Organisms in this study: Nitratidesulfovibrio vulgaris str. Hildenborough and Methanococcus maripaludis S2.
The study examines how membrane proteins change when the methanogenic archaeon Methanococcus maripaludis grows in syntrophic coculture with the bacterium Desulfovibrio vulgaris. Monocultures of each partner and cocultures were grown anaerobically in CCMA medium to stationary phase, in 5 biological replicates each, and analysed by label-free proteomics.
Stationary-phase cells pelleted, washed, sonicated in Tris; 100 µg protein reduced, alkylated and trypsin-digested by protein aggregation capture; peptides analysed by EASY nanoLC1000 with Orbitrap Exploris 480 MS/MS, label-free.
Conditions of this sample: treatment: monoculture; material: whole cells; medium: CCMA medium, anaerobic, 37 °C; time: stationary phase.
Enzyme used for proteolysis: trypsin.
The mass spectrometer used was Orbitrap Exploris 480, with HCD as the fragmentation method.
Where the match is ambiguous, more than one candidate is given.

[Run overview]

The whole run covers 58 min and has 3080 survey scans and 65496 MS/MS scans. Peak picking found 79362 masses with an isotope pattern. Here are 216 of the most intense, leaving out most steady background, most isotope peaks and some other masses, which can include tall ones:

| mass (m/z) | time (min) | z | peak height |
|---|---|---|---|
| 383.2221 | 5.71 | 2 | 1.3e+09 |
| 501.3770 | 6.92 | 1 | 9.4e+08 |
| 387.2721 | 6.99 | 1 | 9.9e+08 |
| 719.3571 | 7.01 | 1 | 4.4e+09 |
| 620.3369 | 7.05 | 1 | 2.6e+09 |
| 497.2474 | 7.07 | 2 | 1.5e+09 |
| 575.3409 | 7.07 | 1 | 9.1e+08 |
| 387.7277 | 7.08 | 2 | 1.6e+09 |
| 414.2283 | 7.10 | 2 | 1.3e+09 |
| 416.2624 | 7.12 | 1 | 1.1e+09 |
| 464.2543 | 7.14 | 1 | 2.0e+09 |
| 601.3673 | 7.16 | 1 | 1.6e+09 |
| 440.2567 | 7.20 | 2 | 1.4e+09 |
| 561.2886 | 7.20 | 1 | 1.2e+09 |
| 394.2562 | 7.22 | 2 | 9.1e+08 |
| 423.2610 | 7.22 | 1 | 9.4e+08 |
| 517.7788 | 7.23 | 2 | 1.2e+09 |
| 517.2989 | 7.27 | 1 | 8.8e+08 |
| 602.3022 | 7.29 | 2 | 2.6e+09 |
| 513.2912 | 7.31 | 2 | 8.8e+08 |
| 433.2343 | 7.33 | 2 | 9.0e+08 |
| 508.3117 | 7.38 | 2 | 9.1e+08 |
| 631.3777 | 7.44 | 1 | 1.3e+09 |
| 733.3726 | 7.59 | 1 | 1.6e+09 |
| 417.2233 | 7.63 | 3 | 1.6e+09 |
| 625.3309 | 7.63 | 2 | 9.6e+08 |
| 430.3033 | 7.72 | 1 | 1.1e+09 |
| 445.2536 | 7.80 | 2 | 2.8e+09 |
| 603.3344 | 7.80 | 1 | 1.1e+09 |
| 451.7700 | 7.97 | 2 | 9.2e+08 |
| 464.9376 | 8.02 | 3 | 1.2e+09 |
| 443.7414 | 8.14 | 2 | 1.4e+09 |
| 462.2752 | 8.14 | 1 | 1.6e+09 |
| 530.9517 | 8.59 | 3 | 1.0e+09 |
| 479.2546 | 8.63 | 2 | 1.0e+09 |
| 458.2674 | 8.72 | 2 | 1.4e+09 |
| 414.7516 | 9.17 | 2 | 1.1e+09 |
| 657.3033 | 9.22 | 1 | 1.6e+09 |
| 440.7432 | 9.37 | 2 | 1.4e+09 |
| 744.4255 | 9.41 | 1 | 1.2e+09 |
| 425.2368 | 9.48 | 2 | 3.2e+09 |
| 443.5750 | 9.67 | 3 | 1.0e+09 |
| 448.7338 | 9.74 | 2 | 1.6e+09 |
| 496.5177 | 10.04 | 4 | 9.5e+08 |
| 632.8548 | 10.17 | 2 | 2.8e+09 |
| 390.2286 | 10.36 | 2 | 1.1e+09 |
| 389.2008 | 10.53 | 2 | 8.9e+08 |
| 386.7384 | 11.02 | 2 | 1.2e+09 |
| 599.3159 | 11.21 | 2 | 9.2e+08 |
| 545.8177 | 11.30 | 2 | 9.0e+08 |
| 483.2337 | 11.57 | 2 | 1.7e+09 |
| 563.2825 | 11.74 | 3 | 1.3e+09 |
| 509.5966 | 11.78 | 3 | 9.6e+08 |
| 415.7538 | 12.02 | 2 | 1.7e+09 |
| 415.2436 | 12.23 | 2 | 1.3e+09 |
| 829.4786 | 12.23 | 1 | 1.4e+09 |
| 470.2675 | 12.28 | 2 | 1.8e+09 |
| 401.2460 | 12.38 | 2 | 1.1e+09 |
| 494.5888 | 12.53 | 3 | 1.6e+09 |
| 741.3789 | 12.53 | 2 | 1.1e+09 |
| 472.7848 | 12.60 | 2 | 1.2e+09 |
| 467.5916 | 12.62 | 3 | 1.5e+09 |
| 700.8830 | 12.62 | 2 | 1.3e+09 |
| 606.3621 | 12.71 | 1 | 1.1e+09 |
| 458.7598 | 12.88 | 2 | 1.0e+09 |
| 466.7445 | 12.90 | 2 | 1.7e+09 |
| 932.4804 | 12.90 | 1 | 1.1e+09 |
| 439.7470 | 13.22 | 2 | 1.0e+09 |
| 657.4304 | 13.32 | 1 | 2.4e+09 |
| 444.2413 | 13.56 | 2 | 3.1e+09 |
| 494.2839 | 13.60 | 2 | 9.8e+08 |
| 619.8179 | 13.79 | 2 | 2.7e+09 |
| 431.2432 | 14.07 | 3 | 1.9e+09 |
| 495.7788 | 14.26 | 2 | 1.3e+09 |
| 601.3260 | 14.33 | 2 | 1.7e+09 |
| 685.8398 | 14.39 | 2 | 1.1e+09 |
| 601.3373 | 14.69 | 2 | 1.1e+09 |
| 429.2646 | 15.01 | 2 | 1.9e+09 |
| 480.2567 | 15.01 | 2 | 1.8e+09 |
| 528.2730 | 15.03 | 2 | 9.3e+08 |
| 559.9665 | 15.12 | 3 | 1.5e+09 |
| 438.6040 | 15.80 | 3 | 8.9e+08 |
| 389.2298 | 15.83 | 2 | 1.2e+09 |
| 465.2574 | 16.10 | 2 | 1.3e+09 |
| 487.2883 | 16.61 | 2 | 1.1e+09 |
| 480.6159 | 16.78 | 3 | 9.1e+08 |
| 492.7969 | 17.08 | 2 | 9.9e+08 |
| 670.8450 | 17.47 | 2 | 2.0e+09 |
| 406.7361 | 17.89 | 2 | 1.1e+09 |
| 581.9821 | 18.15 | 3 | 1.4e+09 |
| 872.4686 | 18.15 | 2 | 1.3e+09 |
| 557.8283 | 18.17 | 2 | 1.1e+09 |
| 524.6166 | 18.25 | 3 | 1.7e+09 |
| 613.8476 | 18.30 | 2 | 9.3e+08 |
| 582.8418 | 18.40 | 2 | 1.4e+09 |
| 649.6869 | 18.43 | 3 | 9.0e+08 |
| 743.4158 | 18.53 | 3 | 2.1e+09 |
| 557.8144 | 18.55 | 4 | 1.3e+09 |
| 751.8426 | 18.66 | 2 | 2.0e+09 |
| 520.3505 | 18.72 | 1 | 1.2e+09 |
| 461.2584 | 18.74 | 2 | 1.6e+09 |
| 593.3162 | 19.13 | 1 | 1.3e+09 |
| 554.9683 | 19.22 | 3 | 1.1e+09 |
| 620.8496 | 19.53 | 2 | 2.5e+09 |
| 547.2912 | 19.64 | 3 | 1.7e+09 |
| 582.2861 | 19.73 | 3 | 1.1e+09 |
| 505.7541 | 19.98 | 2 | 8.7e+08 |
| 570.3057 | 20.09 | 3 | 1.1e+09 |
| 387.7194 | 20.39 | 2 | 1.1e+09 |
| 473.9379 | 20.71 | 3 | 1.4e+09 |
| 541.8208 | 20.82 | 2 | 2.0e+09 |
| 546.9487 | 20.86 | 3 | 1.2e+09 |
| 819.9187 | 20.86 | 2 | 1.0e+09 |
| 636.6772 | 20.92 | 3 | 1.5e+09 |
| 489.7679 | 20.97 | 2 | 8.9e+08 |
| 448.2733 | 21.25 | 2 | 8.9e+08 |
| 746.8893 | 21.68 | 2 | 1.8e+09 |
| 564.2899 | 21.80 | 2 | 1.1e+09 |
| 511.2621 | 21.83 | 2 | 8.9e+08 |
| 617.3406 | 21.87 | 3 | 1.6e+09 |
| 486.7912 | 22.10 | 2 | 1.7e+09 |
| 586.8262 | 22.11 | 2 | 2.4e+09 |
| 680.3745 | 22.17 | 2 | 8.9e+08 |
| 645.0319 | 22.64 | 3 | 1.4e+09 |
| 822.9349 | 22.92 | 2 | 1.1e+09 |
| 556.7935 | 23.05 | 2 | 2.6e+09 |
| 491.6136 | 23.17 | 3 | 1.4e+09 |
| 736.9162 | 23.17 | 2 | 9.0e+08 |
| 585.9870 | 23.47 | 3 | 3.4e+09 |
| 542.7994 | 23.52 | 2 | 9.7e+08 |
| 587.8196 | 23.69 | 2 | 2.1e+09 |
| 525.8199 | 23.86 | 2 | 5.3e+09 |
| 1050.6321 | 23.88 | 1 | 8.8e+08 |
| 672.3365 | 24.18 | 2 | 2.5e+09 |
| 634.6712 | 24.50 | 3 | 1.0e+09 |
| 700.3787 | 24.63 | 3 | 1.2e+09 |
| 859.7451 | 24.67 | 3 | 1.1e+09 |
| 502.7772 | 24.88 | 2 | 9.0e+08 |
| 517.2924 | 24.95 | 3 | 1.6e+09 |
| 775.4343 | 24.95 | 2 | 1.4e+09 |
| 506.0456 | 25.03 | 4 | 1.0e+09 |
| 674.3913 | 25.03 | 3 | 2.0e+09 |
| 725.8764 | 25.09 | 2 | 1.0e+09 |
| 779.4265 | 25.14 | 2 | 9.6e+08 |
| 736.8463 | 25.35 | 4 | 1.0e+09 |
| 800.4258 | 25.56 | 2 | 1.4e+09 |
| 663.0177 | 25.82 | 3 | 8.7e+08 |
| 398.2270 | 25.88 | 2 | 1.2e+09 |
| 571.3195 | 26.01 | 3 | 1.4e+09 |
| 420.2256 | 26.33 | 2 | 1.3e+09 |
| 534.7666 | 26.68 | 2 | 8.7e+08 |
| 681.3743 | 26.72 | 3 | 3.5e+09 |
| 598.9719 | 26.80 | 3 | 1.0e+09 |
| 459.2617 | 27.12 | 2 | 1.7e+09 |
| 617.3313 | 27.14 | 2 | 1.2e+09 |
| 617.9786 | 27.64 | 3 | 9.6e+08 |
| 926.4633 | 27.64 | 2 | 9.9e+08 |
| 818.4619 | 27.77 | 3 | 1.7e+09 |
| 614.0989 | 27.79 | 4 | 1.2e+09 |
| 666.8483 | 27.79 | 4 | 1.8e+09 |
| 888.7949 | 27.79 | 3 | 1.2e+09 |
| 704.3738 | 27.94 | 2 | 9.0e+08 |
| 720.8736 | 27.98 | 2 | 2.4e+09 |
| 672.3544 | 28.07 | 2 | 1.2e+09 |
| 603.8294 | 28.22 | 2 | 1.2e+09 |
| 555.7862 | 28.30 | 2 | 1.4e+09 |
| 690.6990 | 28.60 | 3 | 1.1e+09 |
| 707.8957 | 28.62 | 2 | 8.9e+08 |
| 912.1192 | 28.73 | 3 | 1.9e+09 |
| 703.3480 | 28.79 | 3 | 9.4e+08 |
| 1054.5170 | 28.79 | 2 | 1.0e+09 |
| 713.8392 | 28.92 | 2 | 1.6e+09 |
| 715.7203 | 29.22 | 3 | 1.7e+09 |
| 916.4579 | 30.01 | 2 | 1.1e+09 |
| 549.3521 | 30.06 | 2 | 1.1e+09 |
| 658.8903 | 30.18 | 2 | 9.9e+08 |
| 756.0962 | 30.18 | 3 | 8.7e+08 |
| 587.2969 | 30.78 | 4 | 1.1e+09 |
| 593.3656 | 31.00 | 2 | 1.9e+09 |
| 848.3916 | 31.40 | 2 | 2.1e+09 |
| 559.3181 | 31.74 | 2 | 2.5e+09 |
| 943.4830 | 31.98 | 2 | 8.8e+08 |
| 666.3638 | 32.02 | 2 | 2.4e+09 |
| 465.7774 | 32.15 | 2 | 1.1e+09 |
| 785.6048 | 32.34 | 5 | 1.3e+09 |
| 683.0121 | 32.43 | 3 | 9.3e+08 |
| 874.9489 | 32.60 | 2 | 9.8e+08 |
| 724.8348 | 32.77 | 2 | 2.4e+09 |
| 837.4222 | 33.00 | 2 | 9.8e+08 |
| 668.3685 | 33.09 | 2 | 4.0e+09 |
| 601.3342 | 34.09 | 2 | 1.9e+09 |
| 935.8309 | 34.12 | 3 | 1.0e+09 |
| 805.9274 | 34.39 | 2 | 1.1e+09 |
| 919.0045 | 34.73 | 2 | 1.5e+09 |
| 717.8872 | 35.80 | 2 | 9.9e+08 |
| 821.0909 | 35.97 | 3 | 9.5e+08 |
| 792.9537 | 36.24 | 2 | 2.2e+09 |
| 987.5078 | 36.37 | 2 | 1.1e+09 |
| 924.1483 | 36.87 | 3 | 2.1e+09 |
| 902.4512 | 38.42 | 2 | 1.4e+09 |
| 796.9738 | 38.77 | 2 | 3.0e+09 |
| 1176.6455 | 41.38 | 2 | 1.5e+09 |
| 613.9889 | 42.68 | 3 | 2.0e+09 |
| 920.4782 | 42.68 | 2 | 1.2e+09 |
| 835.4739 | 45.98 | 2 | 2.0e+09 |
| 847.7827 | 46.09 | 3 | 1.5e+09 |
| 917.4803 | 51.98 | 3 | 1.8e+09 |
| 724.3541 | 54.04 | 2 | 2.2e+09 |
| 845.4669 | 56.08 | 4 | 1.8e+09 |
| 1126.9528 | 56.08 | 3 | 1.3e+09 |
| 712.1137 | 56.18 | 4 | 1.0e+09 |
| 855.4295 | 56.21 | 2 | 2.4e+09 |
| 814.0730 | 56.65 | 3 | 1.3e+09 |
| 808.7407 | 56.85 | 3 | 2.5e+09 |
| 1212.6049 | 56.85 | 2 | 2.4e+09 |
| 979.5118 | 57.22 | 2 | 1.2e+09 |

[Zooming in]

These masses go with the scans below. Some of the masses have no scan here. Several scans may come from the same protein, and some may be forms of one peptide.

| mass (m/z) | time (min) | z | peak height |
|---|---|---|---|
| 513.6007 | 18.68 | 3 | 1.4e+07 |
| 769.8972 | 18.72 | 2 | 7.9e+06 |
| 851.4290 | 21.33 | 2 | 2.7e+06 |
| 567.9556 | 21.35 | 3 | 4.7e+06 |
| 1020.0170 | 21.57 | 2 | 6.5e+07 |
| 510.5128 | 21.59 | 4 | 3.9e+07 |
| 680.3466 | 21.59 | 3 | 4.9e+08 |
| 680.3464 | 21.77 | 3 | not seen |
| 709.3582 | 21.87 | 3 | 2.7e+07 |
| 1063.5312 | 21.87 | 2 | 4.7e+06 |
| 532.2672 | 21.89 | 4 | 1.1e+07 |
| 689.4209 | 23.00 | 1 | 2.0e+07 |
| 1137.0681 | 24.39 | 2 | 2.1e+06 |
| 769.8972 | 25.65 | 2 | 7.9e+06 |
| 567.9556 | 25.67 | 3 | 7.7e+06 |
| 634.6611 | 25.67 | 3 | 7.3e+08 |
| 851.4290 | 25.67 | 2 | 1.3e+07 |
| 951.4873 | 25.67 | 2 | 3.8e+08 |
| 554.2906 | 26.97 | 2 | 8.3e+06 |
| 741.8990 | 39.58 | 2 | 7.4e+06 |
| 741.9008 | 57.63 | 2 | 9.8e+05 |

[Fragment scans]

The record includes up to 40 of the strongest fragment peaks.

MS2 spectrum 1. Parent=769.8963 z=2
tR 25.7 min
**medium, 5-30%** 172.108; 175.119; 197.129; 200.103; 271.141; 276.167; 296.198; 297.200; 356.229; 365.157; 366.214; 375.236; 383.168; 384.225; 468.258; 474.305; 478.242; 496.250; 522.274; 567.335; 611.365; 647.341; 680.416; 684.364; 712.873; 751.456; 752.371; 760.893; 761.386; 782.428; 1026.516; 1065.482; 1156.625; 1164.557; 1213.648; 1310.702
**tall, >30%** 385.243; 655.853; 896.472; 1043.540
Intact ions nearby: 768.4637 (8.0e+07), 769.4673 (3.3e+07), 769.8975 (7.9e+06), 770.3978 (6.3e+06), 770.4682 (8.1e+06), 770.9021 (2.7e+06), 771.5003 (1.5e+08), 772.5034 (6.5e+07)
Hits:
1. GGGGPGIFNGNHVVTR (confident)
Protein: Methyl-coenzyme M reductase subunit beta (mcrB, Q6LWZ9)
Interpreted peaks:
  175.119 y(1) +R
  276.167 y(2) +T
  375.236 y(3) +V
  474.305 y(4) +V
  611.365 y(5) +H
  782.428 y(7) +GN
  896.472 y(8) +N
  1043.540 y(9) +F
  522.274 y(9) 2+
  1156.625 y(10) +I
  1213.648 y(11) +G
  1310.702 y(12) +P
  655.853 y(12) 2+
  684.364 y(13) 2+ +G
  712.873 y(14) 2+ +G
  383.168 b(6)
  496.250 b(7) +I
  1065.482 b(12)
  1164.557 b(13) +V
  1026.516 y(9)-NH3
  647.341 y(12)-NH3 2+
  365.157 b(6)-H2O
  478.242 b(7)-H2O
  468.258 a(7)
  760.893 precursor-H2O 2+
  761.386 precursor-NH3 2+

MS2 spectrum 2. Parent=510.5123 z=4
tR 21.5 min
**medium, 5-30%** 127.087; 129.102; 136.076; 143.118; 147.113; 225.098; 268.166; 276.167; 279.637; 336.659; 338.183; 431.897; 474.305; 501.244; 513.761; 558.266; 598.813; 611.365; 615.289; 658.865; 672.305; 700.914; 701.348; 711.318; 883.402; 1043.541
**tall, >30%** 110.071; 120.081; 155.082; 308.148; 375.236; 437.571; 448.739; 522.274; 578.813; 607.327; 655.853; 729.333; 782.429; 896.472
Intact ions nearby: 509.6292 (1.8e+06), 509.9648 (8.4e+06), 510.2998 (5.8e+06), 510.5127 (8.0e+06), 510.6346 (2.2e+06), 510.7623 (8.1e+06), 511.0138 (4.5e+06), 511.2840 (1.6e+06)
Compared with scan 1, this peptide measures about 500.24 Da heavier. Shared peaks include scan 1's y(3), y(4), y(5), y(7), y(8), y(9), y(9) 2+ and y(12) 2+. Moved by the same mass: that scan's b(6) to 883.402 (b(10) here).
Hits:
1. HSIYGGGGPGIFNGNHVVTR (confident)
Protein: Methyl-coenzyme M reductase subunit beta (mcrB, Q6LWZ9)
Interpreted peaks:
  276.167 y(2) +TR
  375.236 y(3) +V
  474.305 y(4) +V
  611.365 y(5) +H
  782.429 y(7) +GN
  896.472 y(8) +N
  448.739 y(8) 2+
  1043.541 y(9) +F
  522.274 y(9) 2+
  578.813 y(10) 2+ +I
  607.327 y(11) 2+ +G
  655.853 y(12) 2+ +P
  437.571 y(12) 3+
  225.098 b(2) +HS
  338.183 b(3) +I
  501.244 b(4) +Y
  558.266 b(5) +G
  279.637 b(5) 2+
  615.289 b(6) +G
  308.148 b(6) 2+
  672.305 b(7) +G
  336.659 b(7) 2+
  729.333 b(8) +G
  883.402 b(10) +PG
  513.761 y(9)-NH3 2+
  598.813 y(11)-NH3 2+
  711.318 b(8)-H2O
  127.087 int. GP-CO
  155.082 int. GP
  268.166 int. PGI
  110.071 H immonium
  120.081 F immonium
  136.076 Y immonium

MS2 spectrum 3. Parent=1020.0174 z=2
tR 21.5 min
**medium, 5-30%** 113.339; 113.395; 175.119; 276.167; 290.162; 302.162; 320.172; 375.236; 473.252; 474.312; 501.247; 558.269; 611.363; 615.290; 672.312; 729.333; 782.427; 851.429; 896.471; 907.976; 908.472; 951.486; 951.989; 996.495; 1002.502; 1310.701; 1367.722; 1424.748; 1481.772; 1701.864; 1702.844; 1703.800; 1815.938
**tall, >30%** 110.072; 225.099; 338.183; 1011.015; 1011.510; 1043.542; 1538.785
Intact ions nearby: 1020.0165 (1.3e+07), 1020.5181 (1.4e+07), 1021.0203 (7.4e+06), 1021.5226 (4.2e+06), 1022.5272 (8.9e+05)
The same neutral mass as scan 2, in a different charge state and at about the same time. The peaks in common include that scan's b(7), b(8), y(2), y(3), y(5), y(7), y(8) and y(9).
Hits:
1. HSIYGGGGPGIFNGNHVVTR (confident)
Protein: Methyl-coenzyme M reductase subunit beta (mcrB, Q6LWZ9)
Interpreted peaks:
  175.119 y(1) +R
  276.167 y(2) +T
  375.236 y(3) +V
  611.363 y(5) +HV
  782.427 y(7) +GN
  896.471 y(8) +N
  1043.542 y(9) +F
  1310.701 y(12) +PGI
  1367.722 y(13) +G
  1424.748 y(14) +G
  1481.772 y(15) +G
  1538.785 y(16) +G
  1701.864 y(17) +Y
  851.429 y(17) 2+
  907.976 y(18) 2+ +I
  951.486 y(19) 2+ +S
  225.099 b(2) +HS
  338.183 b(3) +I
  501.247 b(4) +Y
  558.269 b(5) +G
  615.290 b(6) +G
  672.312 b(7) +G
  729.333 b(8) +G
  996.495 b(11) +PGI
  320.172 b(3)-H2O
  473.252 a(4)
  1011.015 precursor-H2O 2+
  1011.510 precursor-NH3 2+
  110.072 H immonium
  908.472 y(18) 2+ iso1
  951.989 y(19) 2+ iso1

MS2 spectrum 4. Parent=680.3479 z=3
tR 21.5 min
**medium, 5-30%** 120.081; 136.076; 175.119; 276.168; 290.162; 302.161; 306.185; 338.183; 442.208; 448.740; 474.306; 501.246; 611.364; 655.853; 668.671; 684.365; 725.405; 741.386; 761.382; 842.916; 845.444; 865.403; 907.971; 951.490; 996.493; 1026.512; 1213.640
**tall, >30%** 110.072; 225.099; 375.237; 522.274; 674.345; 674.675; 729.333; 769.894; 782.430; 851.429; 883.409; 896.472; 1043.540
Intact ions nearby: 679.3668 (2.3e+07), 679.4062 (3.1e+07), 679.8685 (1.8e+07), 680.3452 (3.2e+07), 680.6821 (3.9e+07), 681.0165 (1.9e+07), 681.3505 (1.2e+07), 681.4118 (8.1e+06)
The same neutral mass as scan 3, in a different charge state and at about the same time. Recurring here: that scan's y(3), y(5), y(7), y(8), y(9), y(17) 2+, y(18) 2+ and y(19) 2+.
Hits:
1. HSIYGGGGPGIFNGNHVVTR (confident)
Protein: Methyl-coenzyme M reductase subunit beta (mcrB, Q6LWZ9)
Interpreted peaks:
  175.119 y(1) +R
  276.168 y(2) +T
  375.237 y(3) +V
  474.306 y(4) +V
  611.364 y(5) +H
  306.185 y(5) 2+
  725.405 y(6) +N
  782.430 y(7) +G
  896.472 y(8) +N
  448.740 y(8) 2+
  1043.540 y(9) +F
  522.274 y(9) 2+
  1213.640 y(11) +GI
  655.853 y(12) 2+ +P
  684.365 y(13) 2+ +G
  741.386 y(15) 2+ +GG
  769.894 y(16) 2+ +G
  851.429 y(17) 2+ +Y
  907.971 y(18) 2+ +I
  951.490 y(19) 2+ +S
  225.099 b(2) +HS
  338.183 b(3) +I
  501.246 b(4) +Y
  729.333 b(8)
  883.409 b(10) +PG
  442.208 b(10) 2+
  996.493 b(11) +I
  1026.512 y(9)-NH3
  761.382 y(16)-NH3 2+
  842.916 y(17)-NH3 2+
  865.403 b(10)-H2O
  674.345 precursor-H2O 3+
  674.675 precursor-NH3 3+
  110.072 H immonium
  120.081 F immonium
  136.076 Y immonium

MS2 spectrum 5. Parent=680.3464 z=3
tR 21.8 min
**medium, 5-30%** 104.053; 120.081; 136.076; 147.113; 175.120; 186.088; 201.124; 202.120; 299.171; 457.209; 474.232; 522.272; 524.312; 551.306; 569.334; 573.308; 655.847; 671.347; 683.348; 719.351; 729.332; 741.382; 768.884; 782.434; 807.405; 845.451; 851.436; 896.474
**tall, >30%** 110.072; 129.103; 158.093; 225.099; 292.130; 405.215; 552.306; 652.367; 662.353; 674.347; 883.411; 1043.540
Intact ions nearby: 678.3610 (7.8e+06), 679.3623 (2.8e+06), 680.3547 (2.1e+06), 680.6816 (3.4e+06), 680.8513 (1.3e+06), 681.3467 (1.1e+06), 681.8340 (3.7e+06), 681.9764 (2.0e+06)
Same neutral mass as scan 2, in a different charge state and at about the same time. Recurring here: scan 2's b(2), b(8), b(10), y(7), y(8), y(9), y(9) 2+ and y(12) 2+.
Hits:
1. HSIYGGGGPGIFNGNHVVTR (probable)
Protein: Methyl-coenzyme M reductase subunit beta (mcrB, Q6LWZ9)
Interpreted peaks:
  175.120 y(1) +R
  782.434 y(7)
  896.474 y(8) +N
  1043.540 y(9) +F
  522.272 y(9) 2+
  655.847 y(12) 2+ +PGI
  741.382 y(15) 2+ +GGG
  851.436 y(17) 2+ +YG
  225.099 b(2) +HS
  729.332 b(8)
  883.411 b(10) +PG
  158.093 y(1)-NH3
  674.347 precursor-H2O 3+
  110.072 H immonium
  120.081 F immonium
  136.076 Y immonium

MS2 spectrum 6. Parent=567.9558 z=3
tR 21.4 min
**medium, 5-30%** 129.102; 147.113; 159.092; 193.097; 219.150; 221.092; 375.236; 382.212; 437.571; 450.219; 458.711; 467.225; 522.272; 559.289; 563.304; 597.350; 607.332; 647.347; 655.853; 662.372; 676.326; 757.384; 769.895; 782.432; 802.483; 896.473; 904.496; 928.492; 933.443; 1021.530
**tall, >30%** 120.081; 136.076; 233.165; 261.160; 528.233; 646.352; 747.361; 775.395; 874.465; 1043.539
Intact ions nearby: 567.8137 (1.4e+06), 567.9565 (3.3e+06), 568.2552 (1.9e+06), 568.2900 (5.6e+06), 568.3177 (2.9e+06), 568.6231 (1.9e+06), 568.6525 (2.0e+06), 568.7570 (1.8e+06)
Compared with scan 1, this peptide measures about 163.07 Da heavier. The peaks in common include scan 1's y(3), y(7), y(8), y(9), y(9) 2+ and y(12) 2+.
Hits:
1. YGGGGPGIFNGNHVVTR (confident)
Protein: Methyl-coenzyme M reductase subunit beta (mcrB, Q6LWZ9)
Interpreted peaks:
  375.236 y(3) +VTR
  782.432 y(7)
  896.473 y(8) +N
  1043.539 y(9) +F
  522.272 y(9) 2+
  607.332 y(11) 2+ +GI
  655.853 y(12) 2+ +P
  769.895 y(16) 2+
  221.092 b(2) +YG
  647.347 y(12)-NH3 2+
  193.097 a(2)
  120.081 F immonium
  136.076 Y immonium

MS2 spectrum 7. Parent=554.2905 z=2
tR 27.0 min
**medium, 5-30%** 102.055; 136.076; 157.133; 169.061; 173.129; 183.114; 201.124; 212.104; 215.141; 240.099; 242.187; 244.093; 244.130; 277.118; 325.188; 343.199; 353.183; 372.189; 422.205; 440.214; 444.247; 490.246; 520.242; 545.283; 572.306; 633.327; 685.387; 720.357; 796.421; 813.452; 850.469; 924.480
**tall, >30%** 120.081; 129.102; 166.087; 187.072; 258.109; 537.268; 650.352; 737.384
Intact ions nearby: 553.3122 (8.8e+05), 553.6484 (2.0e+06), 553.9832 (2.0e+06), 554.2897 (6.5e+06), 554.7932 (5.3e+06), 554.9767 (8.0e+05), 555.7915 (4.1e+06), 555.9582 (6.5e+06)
Hits:
1. EGALSIKDQF (confident)
Protein: Methyl-coenzyme M reductase subunit beta (mcrB, Q6LWZ9)
Interpreted peaks:
  166.087 y(1) +F
  537.268 y(4) +KDQ
  650.352 y(5) +I
  737.384 y(6) +S
  850.469 y(7) +L
  187.072 b(2) +EG
  258.109 b(3) +A
  277.118 y(2)-NH3
  520.242 y(4)-NH3
  633.327 y(5)-NH3
  720.357 y(6)-NH3
  169.061 b(2)-H2O
  240.099 b(3)-H2O
  353.183 b(4)-H2O
  440.214 b(5)-H2O
  796.421 b(8)-H2O
  924.480 b(9)-H2O
  102.055 a(1)
  545.283 precursor-H2O 2+
  173.129 int. LS-CO
  183.114 int. LS-H2O
  201.124 int. LS
  242.187 int. IK
  244.093 int. DQ
  244.130 int. KD
  372.189 int. KDQ
  444.247 int. SIKD
  120.081 F immonium

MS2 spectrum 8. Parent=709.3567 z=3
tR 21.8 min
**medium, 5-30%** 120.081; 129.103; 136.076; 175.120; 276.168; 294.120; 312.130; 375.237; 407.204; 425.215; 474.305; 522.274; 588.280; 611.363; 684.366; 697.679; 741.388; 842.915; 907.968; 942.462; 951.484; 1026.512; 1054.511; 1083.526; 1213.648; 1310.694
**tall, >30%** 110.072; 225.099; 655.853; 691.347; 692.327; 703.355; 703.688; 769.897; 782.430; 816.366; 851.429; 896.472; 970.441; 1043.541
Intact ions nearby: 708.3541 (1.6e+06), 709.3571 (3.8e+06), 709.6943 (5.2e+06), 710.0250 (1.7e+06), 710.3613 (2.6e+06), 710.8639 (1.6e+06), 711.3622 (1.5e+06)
Against scan 4, this peptide measures about 87.03 Da heavier. Recurring here: that scan's y(11), y(12) 2+, y(13) 2+, y(15) 2+, y(16) 2+, y(17) 2+, y(18) 2+ and y(19) 2+. Shifted by that mass: scan 4's b(2) to 312.130 (b(3) here), b(3) to 425.215 (b(4) here), b(4) to 588.280 (b(5) here), b(8) to 816.366 (b(9) here), b(10) to 970.441 (b(11) here).
Hits:
1. SHSIYGGGGPGIFNGNHVVTR (confident)
Protein: Methyl-coenzyme M reductase subunit beta (mcrB, Q6LWZ9)
Interpreted peaks:
  175.120 y(1) +R
  276.168 y(2) +T
  375.237 y(3) +V
  474.305 y(4) +V
  611.363 y(5) +H
  782.430 y(7) +GN
  896.472 y(8) +N
  1043.541 y(9) +F
  522.274 y(9) 2+
  1213.648 y(11) +GI
  1310.694 y(12) +P
  655.853 y(12) 2+
  684.366 y(13) 2+ +G
  741.388 y(15) 2+ +GG
  769.897 y(16) 2+ +G
  851.429 y(17) 2+ +Y
  907.968 y(18) 2+ +I
  951.484 y(19) 2+ +S
  225.099 b(2) +SH
  312.130 b(3) +S
  425.215 b(4) +I
  588.280 b(5) +Y
  816.366 b(9)
  970.441 b(11) +PG
  1083.526 b(12) +I
  1026.512 y(9)-NH3
  842.915 y(17)-NH3 2+
  294.120 b(3)-H2O
  407.204 b(4)-H2O
  692.327 b(15)-H2O 2+
  703.355 precursor-H2O 3+
  703.688 precursor-NH3 3+
  110.072 H immonium
  120.081 F immonium
  136.076 Y immonium

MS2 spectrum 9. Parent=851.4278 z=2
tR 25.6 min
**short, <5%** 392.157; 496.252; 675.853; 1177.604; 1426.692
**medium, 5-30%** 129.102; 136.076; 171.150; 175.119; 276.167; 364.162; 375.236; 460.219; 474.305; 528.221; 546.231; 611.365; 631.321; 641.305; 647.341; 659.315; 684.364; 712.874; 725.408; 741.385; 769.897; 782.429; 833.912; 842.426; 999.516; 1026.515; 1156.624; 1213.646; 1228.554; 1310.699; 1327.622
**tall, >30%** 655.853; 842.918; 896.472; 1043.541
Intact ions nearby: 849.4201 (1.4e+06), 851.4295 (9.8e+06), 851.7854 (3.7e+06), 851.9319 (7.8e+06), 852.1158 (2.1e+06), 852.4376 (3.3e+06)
Same neutral mass as scan 6, at another charge, but 4 min later. Shared peaks include scan 6's y(3), y(7), y(8), y(9), y(12) 2+ and y(16) 2+.
Hits:
1. YGGGGPGIFNGNHVVTR (confident)
Protein: Methyl-coenzyme M reductase subunit beta (mcrB, Q6LWZ9)
Interpreted peaks:
  175.119 y(1) +R
  276.167 y(2) +T
  375.236 y(3) +V
  474.305 y(4) +V
  611.365 y(5) +H
  725.408 y(6) +N
  782.429 y(7) +G
  896.472 y(8) +N
  1043.541 y(9) +F
  1156.624 y(10) +I
  1213.646 y(11) +G
  1310.699 y(12) +P
  655.853 y(12) 2+
  684.364 y(13) 2+ +G
  712.874 y(14) 2+ +G
  741.385 y(15) 2+ +G
  769.897 y(16) 2+ +G
  392.157 b(5)
  546.231 b(7) +PG
  659.315 b(8) +I
  1228.554 b(13)
  1327.622 b(14) +V
  1426.692 b(15) +V
  1026.515 y(9)-NH3
  647.341 y(12)-NH3 2+
  675.853 y(13)-NH3 2+
  528.221 b(7)-H2O
  641.305 b(8)-H2O
  364.162 a(5)
  631.321 a(8)
  842.426 precursor-H2O 2+
  842.918 precursor-NH3 2+
  136.076 Y immonium

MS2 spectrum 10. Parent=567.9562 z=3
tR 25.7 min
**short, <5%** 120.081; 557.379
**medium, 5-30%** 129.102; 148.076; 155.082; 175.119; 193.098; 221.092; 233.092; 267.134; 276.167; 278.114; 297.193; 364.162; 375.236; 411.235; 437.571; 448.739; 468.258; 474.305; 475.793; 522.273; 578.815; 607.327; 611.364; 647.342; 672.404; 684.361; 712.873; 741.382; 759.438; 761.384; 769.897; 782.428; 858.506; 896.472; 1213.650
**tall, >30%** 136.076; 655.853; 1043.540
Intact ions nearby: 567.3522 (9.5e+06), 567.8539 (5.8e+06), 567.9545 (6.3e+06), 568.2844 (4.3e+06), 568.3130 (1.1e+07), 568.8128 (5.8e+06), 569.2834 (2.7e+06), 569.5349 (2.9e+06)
Same precursor as scan 6, but 4 min later. The peaks in common include that scan's y(3), y(7), y(8), y(9), y(9) 2+, y(11) 2+, y(12) 2+ and y(16) 2+.
Hits:
1. YGGGGPGIFNGNHVVTR (confident)
Protein: Methyl-coenzyme M reductase subunit beta (mcrB, Q6LWZ9)
Interpreted peaks:
  175.119 y(1) +R
  276.167 y(2) +T
  375.236 y(3) +V
  474.305 y(4) +V
  611.364 y(5) +H
  782.428 y(7) +GN
  896.472 y(8) +N
  448.739 y(8) 2+
  1043.540 y(9) +F
  522.273 y(9) 2+
  578.815 y(10) 2+ +I
  1213.650 y(11) +G
  607.327 y(11) 2+
  655.853 y(12) 2+ +P
  684.361 y(13) 2+ +G
  712.873 y(14) 2+ +G
  741.382 y(15) 2+ +G
  769.897 y(16) 2+ +G
  221.092 b(2) +YG
  278.114 b(3) +G
  647.342 y(12)-NH3 2+
  761.384 y(16)-NH3 2+
  193.098 a(2)
  155.082 int. GP
  120.081 F immonium
  136.076 Y immonium

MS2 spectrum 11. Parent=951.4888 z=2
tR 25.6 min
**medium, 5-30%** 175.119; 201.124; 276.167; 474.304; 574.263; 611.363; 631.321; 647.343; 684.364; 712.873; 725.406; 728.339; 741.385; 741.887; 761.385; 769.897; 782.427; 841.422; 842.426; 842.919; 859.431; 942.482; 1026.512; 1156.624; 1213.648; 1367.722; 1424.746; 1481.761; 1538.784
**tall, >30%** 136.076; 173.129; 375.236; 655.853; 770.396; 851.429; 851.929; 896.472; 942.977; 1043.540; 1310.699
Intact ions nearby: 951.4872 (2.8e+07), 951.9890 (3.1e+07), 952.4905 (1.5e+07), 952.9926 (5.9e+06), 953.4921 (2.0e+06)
Relative to scan 5, this peptide measures about 137.05 Da lighter. Recurring here: that scan's y(1), y(7), y(8), y(9), y(12) 2+, y(15) 2+ and y(17) 2+.
Hits:
1. SIYGGGGPGIFNGNHVVTR (confident)
Protein: Methyl-coenzyme M reductase subunit beta (mcrB, Q6LWZ9)
Interpreted peaks:
  175.119 y(1) +R
  276.167 y(2) +T
  375.236 y(3) +V
  474.304 y(4) +V
  611.363 y(5) +H
  725.406 y(6) +N
  782.427 y(7) +G
  896.472 y(8) +N
  1043.540 y(9) +F
  1156.624 y(10) +I
  1213.648 y(11) +G
  1310.699 y(12) +P
  655.853 y(12) 2+
  1367.722 y(13) +G
  684.364 y(13) 2+
  1424.746 y(14) +G
  712.873 y(14) 2+
  1481.761 y(15) +G
  741.385 y(15) 2+
  1538.784 y(16) +G
  769.897 y(16) 2+
  851.429 y(17) 2+ +Y
  201.124 b(2) +SI
  859.431 b(10)
  1026.512 y(9)-NH3
  647.343 y(12)-NH3 2+
  761.385 y(16)-NH3 2+
  842.426 y(17)-H2O 2+
  842.919 y(17)-NH3 2+
  574.263 b(7)-H2O
  728.339 b(9)-H2O
  841.422 b(10)-H2O
  173.129 a(2)
  942.482 precursor-H2O 2+
  942.977 precursor-NH3 2+
  136.076 Y immonium
  741.887 y(15) 2+ iso1
  770.396 y(16) 2+ iso1
  851.929 y(17) 2+ iso1

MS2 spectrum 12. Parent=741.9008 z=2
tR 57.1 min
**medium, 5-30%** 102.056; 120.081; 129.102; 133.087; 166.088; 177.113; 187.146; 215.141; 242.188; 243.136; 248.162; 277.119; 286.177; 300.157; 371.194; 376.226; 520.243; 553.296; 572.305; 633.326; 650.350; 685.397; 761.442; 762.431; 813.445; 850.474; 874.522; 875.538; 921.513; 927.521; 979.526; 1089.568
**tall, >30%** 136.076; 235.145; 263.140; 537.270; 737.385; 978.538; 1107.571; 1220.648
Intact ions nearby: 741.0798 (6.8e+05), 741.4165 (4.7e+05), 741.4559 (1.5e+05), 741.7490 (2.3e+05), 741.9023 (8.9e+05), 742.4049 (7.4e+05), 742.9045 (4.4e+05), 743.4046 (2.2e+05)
Relative to scan 7, the neutral mass is about 375.22 Da heavier. Shared peaks include scan 7's y(1), y(4), y(5), y(6) and y(7). Moved by the same mass: that scan's b(3) to 633.326 (b(6) here).
Hits:
1. YVIEGALSIKDQF (confident)
Protein: Methyl-coenzyme M reductase subunit beta (mcrB, Q6LWZ9)
Interpreted peaks:
  166.088 y(1) +F
  537.270 y(4) +KDQ
  650.350 y(5) +I
  737.385 y(6) +S
  850.474 y(7) +L
  921.513 y(8) +A
  978.538 y(9) +G
  1107.571 y(10) +E
  1220.648 y(11) +I
  263.140 b(2) +YV
  376.226 b(3) +I
  633.326 b(6) +EGA
  277.119 y(2)-NH3
  520.243 y(4)-NH3
  1089.568 y(10)-H2O
  235.145 a(2)
  215.141 int. IE-CO
  242.188 int. IK
  243.136 int. IE
  300.157 int. IEG
  371.194 int. IEGA
  102.056 E immonium
  120.081 F immonium
  136.076 Y immonium

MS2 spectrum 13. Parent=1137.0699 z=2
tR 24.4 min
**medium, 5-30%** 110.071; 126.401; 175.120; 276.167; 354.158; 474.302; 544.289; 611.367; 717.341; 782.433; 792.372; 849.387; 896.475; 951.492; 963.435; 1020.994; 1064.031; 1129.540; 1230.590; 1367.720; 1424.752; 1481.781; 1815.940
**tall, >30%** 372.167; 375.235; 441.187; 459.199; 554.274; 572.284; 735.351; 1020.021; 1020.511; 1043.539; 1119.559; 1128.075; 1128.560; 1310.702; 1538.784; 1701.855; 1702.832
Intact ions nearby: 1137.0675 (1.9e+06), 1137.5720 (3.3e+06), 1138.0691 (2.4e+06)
Compared with scan 8, this peptide measures about 147.08 Da heavier. The peaks in common include that scan's y(3), y(4), y(5), y(7), y(8), y(9), y(12) and y(19) 2+. Moved by the same mass: scan 8's b(2) to 372.167 (b(3) here), b(3) to 459.199 (b(4) here), b(4) to 572.284 (b(5) here), b(5) to 735.351 (b(6) here), b(9) to 963.435 (b(10) here).
Hits:
1. FSHSIYGGGGPGIFNGNHVVTR (confident)
Protein: Methyl-coenzyme M reductase subunit beta (mcrB, Q6LWZ9)
Interpreted peaks:
  175.120 y(1) +R
  276.167 y(2) +T
  375.235 y(3) +V
  474.302 y(4) +V
  611.367 y(5) +H
  782.433 y(7) +GN
  896.475 y(8) +N
  1043.539 y(9) +F
  1310.702 y(12) +PGI
  1367.720 y(13) +G
  1424.752 y(14) +G
  1481.781 y(15) +G
  1538.784 y(16) +G
  1701.855 y(17) +Y
  951.492 y(19) 2+ +SI
  1020.021 y(20) 2+ +H
  372.167 b(3) +FSH
  459.199 b(4) +S
  572.284 b(5) +I
  735.351 b(6) +Y
  792.372 b(7) +G
  849.387 b(8) +G
  963.435 b(10) +GG
  1230.590 b(13) +PGI
  354.158 b(3)-H2O
  441.187 b(4)-H2O
  554.274 b(5)-H2O
  717.341 b(6)-H2O
  544.289 a(5)
  1128.075 precursor-H2O 2+
  1128.560 precursor-NH3 2+
  110.071 H immonium

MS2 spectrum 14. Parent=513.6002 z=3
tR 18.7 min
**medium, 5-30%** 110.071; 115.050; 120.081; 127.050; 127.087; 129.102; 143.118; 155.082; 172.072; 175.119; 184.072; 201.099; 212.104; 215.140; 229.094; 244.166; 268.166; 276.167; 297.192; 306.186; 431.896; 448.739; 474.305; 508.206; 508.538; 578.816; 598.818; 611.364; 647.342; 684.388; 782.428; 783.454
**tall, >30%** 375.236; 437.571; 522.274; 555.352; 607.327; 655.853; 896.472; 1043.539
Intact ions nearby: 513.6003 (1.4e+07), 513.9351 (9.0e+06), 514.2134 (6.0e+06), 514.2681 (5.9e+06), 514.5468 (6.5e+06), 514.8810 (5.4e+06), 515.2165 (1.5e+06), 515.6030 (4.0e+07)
Same neutral mass as scan 1, in a different charge state, but 7 min earlier. The peaks in common include scan 1's y(3), y(4), y(5), y(7), y(8), y(9), y(9) 2+ and y(12) 2+.
Hits:
1. GGGGPGIFNGNHVVTR (confident)
Protein: Methyl-coenzyme M reductase subunit beta (mcrB, Q6LWZ9)
Interpreted peaks:
  175.119 y(1) +R
  276.167 y(2) +T
  375.236 y(3) +V
  474.305 y(4) +V
  611.364 y(5) +H
  306.186 y(5) 2+
  782.428 y(7) +GN
  896.472 y(8) +N
  448.739 y(8) 2+
  1043.539 y(9) +F
  522.274 y(9) 2+
  578.816 y(10) 2+ +I
  607.327 y(11) 2+ +G
  655.853 y(12) 2+ +P
  115.050 b(2) +GG
  172.072 b(3) +G
  229.094 b(4) +G
  598.818 y(11)-NH3 2+
  647.342 y(12)-NH3 2+
  201.099 a(4)
  127.087 int. GP-CO
  155.082 int. GP
  212.104 int. GGP
  268.166 int. PGI
  110.071 H immonium
  120.081 F immonium

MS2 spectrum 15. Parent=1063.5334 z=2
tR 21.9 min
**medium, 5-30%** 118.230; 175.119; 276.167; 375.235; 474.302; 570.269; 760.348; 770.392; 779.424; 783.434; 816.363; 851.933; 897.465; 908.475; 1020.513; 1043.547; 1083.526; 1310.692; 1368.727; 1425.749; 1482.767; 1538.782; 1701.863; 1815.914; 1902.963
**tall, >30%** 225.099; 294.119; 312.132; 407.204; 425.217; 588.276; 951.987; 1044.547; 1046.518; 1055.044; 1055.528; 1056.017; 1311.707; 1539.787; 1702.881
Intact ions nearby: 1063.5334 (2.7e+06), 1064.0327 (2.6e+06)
Same neutral mass as scan 8, at another charge and at about the same time. Shared peaks include scan 8's b(9), b(12), y(1), y(2), y(3), y(4), y(9) and y(12).
Hits:
1. SHSIYGGGGPGIFNGNHVVTR (confident)
Protein: Methyl-coenzyme M reductase subunit beta (mcrB, Q6LWZ9)
Interpreted peaks:
  175.119 y(1) +R
  276.167 y(2) +T
  375.235 y(3) +V
  474.302 y(4) +V
  1043.547 y(9)
  1310.692 y(12) +PGI
  1538.782 y(16)
  1701.863 y(17) +Y
  225.099 b(2) +SH
  312.132 b(3) +S
  425.217 b(4) +I
  588.276 b(5) +Y
  816.363 b(9)
  1083.526 b(12) +PGI
  294.119 b(3)-H2O
  407.204 b(4)-H2O
  570.269 b(5)-H2O
  1055.528 a(12)
  1044.547 y(9) iso1

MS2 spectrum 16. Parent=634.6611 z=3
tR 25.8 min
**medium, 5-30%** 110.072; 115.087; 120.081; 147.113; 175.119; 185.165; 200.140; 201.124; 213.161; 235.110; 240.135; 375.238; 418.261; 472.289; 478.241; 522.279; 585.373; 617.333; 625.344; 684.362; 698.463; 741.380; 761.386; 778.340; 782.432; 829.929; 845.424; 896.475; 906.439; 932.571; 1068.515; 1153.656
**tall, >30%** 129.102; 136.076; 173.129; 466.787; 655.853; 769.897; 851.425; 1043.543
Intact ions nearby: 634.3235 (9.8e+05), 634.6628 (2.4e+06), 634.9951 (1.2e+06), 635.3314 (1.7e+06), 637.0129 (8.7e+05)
The same neutral mass as scan 11, at another charge and at about the same time. Recurring here: that scan's y(7), y(8), y(9), y(12) 2+, y(13) 2+, y(15) 2+, y(16) 2+ and y(17) 2+.
Hits:
1. SIYGGGGPGIFNGNHVVTR (confident)
Protein: Methyl-coenzyme M reductase subunit beta (mcrB, Q6LWZ9)
Interpreted peaks:
  175.119 y(1) +R
  375.238 y(3) +VT
  782.432 y(7)
  896.475 y(8) +N
  1043.543 y(9) +F
  522.279 y(9) 2+
  655.853 y(12) 2+ +PGI
  684.362 y(13) 2+ +G
  741.380 y(15) 2+ +GG
  769.897 y(16) 2+ +G
  851.425 y(17) 2+ +Y
  201.124 b(2) +SI
  761.386 y(16)-NH3 2+
  173.129 a(2)
  110.072 H immonium
  120.081 F immonium
  136.076 Y immonium

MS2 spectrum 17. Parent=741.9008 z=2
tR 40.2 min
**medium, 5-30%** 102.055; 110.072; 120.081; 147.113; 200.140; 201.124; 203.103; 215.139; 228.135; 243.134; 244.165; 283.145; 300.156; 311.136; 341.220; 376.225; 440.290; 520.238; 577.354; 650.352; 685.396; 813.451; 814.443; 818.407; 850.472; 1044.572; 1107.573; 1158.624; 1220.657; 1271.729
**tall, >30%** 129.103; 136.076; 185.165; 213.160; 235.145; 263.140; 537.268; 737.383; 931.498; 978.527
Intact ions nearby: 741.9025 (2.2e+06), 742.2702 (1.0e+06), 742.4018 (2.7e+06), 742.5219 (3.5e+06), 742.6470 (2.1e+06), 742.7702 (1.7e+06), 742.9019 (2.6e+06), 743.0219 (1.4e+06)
The same precursor as scan 12, but 17 min earlier. The peaks in common include that scan's b(3), y(4), y(5), y(6), y(7), y(9), y(10) and y(11).
Hits:
1. YVIEGALSIKDQF (confident)
Protein: Methyl-coenzyme M reductase subunit beta (mcrB, Q6LWZ9)
Interpreted peaks:
  537.268 y(4)
  650.352 y(5) +I
  737.383 y(6) +S
  850.472 y(7) +L
  978.527 y(9) +GA
  1107.573 y(10) +E
  1220.657 y(11) +I
  263.140 b(2) +YV
  376.225 b(3) +I
  520.238 y(4)-NH3
  235.145 a(2)
  201.124 int. LS
  215.139 int. IE-CO
  243.134 int. IE
  300.156 int. IEG
  102.055 E immonium
  120.081 F immonium
  136.076 Y immonium
Further peaks fit a co-eluting peptide: VILNILSENMLPK [z=2] - y(1) 147.113, b(2) 213.160, y(2) 244.165, b(4) 440.290, y(7) 818.407, y(8) 931.498, y(9) 1044.572, y(10) 1158.624

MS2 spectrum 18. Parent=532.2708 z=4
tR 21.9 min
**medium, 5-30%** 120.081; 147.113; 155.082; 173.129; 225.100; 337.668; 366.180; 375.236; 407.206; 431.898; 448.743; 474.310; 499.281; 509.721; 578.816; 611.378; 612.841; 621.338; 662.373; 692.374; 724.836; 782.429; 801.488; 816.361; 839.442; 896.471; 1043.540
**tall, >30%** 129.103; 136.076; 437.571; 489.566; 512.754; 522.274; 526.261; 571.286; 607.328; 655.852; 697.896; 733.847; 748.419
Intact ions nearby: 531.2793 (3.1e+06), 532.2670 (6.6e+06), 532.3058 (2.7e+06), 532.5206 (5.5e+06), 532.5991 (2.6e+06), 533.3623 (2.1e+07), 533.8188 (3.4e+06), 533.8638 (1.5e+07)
The same neutral mass as scan 15, in a different charge state and at about the same time. Recurring here: scan 15's b(2), b(9), y(3) and y(9).
Hits:
1. SHSIYGGGGPGIFNGNHVVTR (probable)
Protein: Methyl-coenzyme M reductase subunit beta (mcrB, Q6LWZ9)
Interpreted peaks:
  375.236 y(3) +VTR
  782.429 y(7)
  896.471 y(8) +N
  448.743 y(8) 2+
  1043.540 y(9) +F
  522.274 y(9) 2+
  578.816 y(10) 2+ +I
  607.328 y(11) 2+ +G
  655.852 y(12) 2+ +P
  437.571 y(12) 3+
  225.100 b(2) +SH
  816.361 b(9)
  407.206 b(4)-H2O
  155.082 int. GP
  120.081 F immonium
  136.076 Y immonium

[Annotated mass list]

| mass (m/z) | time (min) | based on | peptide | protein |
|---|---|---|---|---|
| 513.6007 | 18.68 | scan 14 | GGGGPGIFNGNHVVTR | mcrB |
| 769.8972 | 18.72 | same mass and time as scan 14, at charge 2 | GGGGPGIFNGNHVVTR | mcrB |
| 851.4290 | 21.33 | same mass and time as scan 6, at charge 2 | YGGGGPGIFNGNHVVTR | mcrB |
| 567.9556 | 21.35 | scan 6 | YGGGGPGIFNGNHVVTR | mcrB |
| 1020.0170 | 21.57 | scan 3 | HSIYGGGGPGIFNGNHVVTR | mcrB |
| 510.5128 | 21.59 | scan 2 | HSIYGGGGPGIFNGNHVVTR | mcrB |
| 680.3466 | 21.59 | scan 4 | HSIYGGGGPGIFNGNHVVTR | mcrB |
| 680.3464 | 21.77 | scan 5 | HSIYGGGGPGIFNGNHVVTR | mcrB |
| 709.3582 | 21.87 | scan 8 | SHSIYGGGGPGIFNGNHVVTR | mcrB |
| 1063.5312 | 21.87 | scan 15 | SHSIYGGGGPGIFNGNHVVTR | mcrB |
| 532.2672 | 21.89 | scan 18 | SHSIYGGGGPGIFNGNHVVTR | mcrB |
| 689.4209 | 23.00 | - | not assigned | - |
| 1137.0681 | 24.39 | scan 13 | FSHSIYGGGGPGIFNGNHVVTR | mcrB |
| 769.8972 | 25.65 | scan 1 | GGGGPGIFNGNHVVTR | mcrB |
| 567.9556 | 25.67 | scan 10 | YGGGGPGIFNGNHVVTR | mcrB |
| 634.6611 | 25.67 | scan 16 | SIYGGGGPGIFNGNHVVTR | mcrB |
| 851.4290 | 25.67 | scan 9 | YGGGGPGIFNGNHVVTR | mcrB |
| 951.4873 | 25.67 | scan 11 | SIYGGGGPGIFNGNHVVTR | mcrB |
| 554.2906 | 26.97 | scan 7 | EGALSIKDQF | mcrB |
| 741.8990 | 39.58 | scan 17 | YVIEGALSIKDQF | mcrB |
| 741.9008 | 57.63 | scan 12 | YVIEGALSIKDQF | mcrB |

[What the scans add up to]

- Scans 1, 2, 3, 4, 5, 6, 7, 8, 9, 10, 11, 12, 13, 14, 15, 16, 17 and 18: 8 peptides of Methyl-coenzyme M reductase subunit beta (mcrB, Q6LWZ9). These scans cover residues 362-383 and 431-443 of its 443 residues.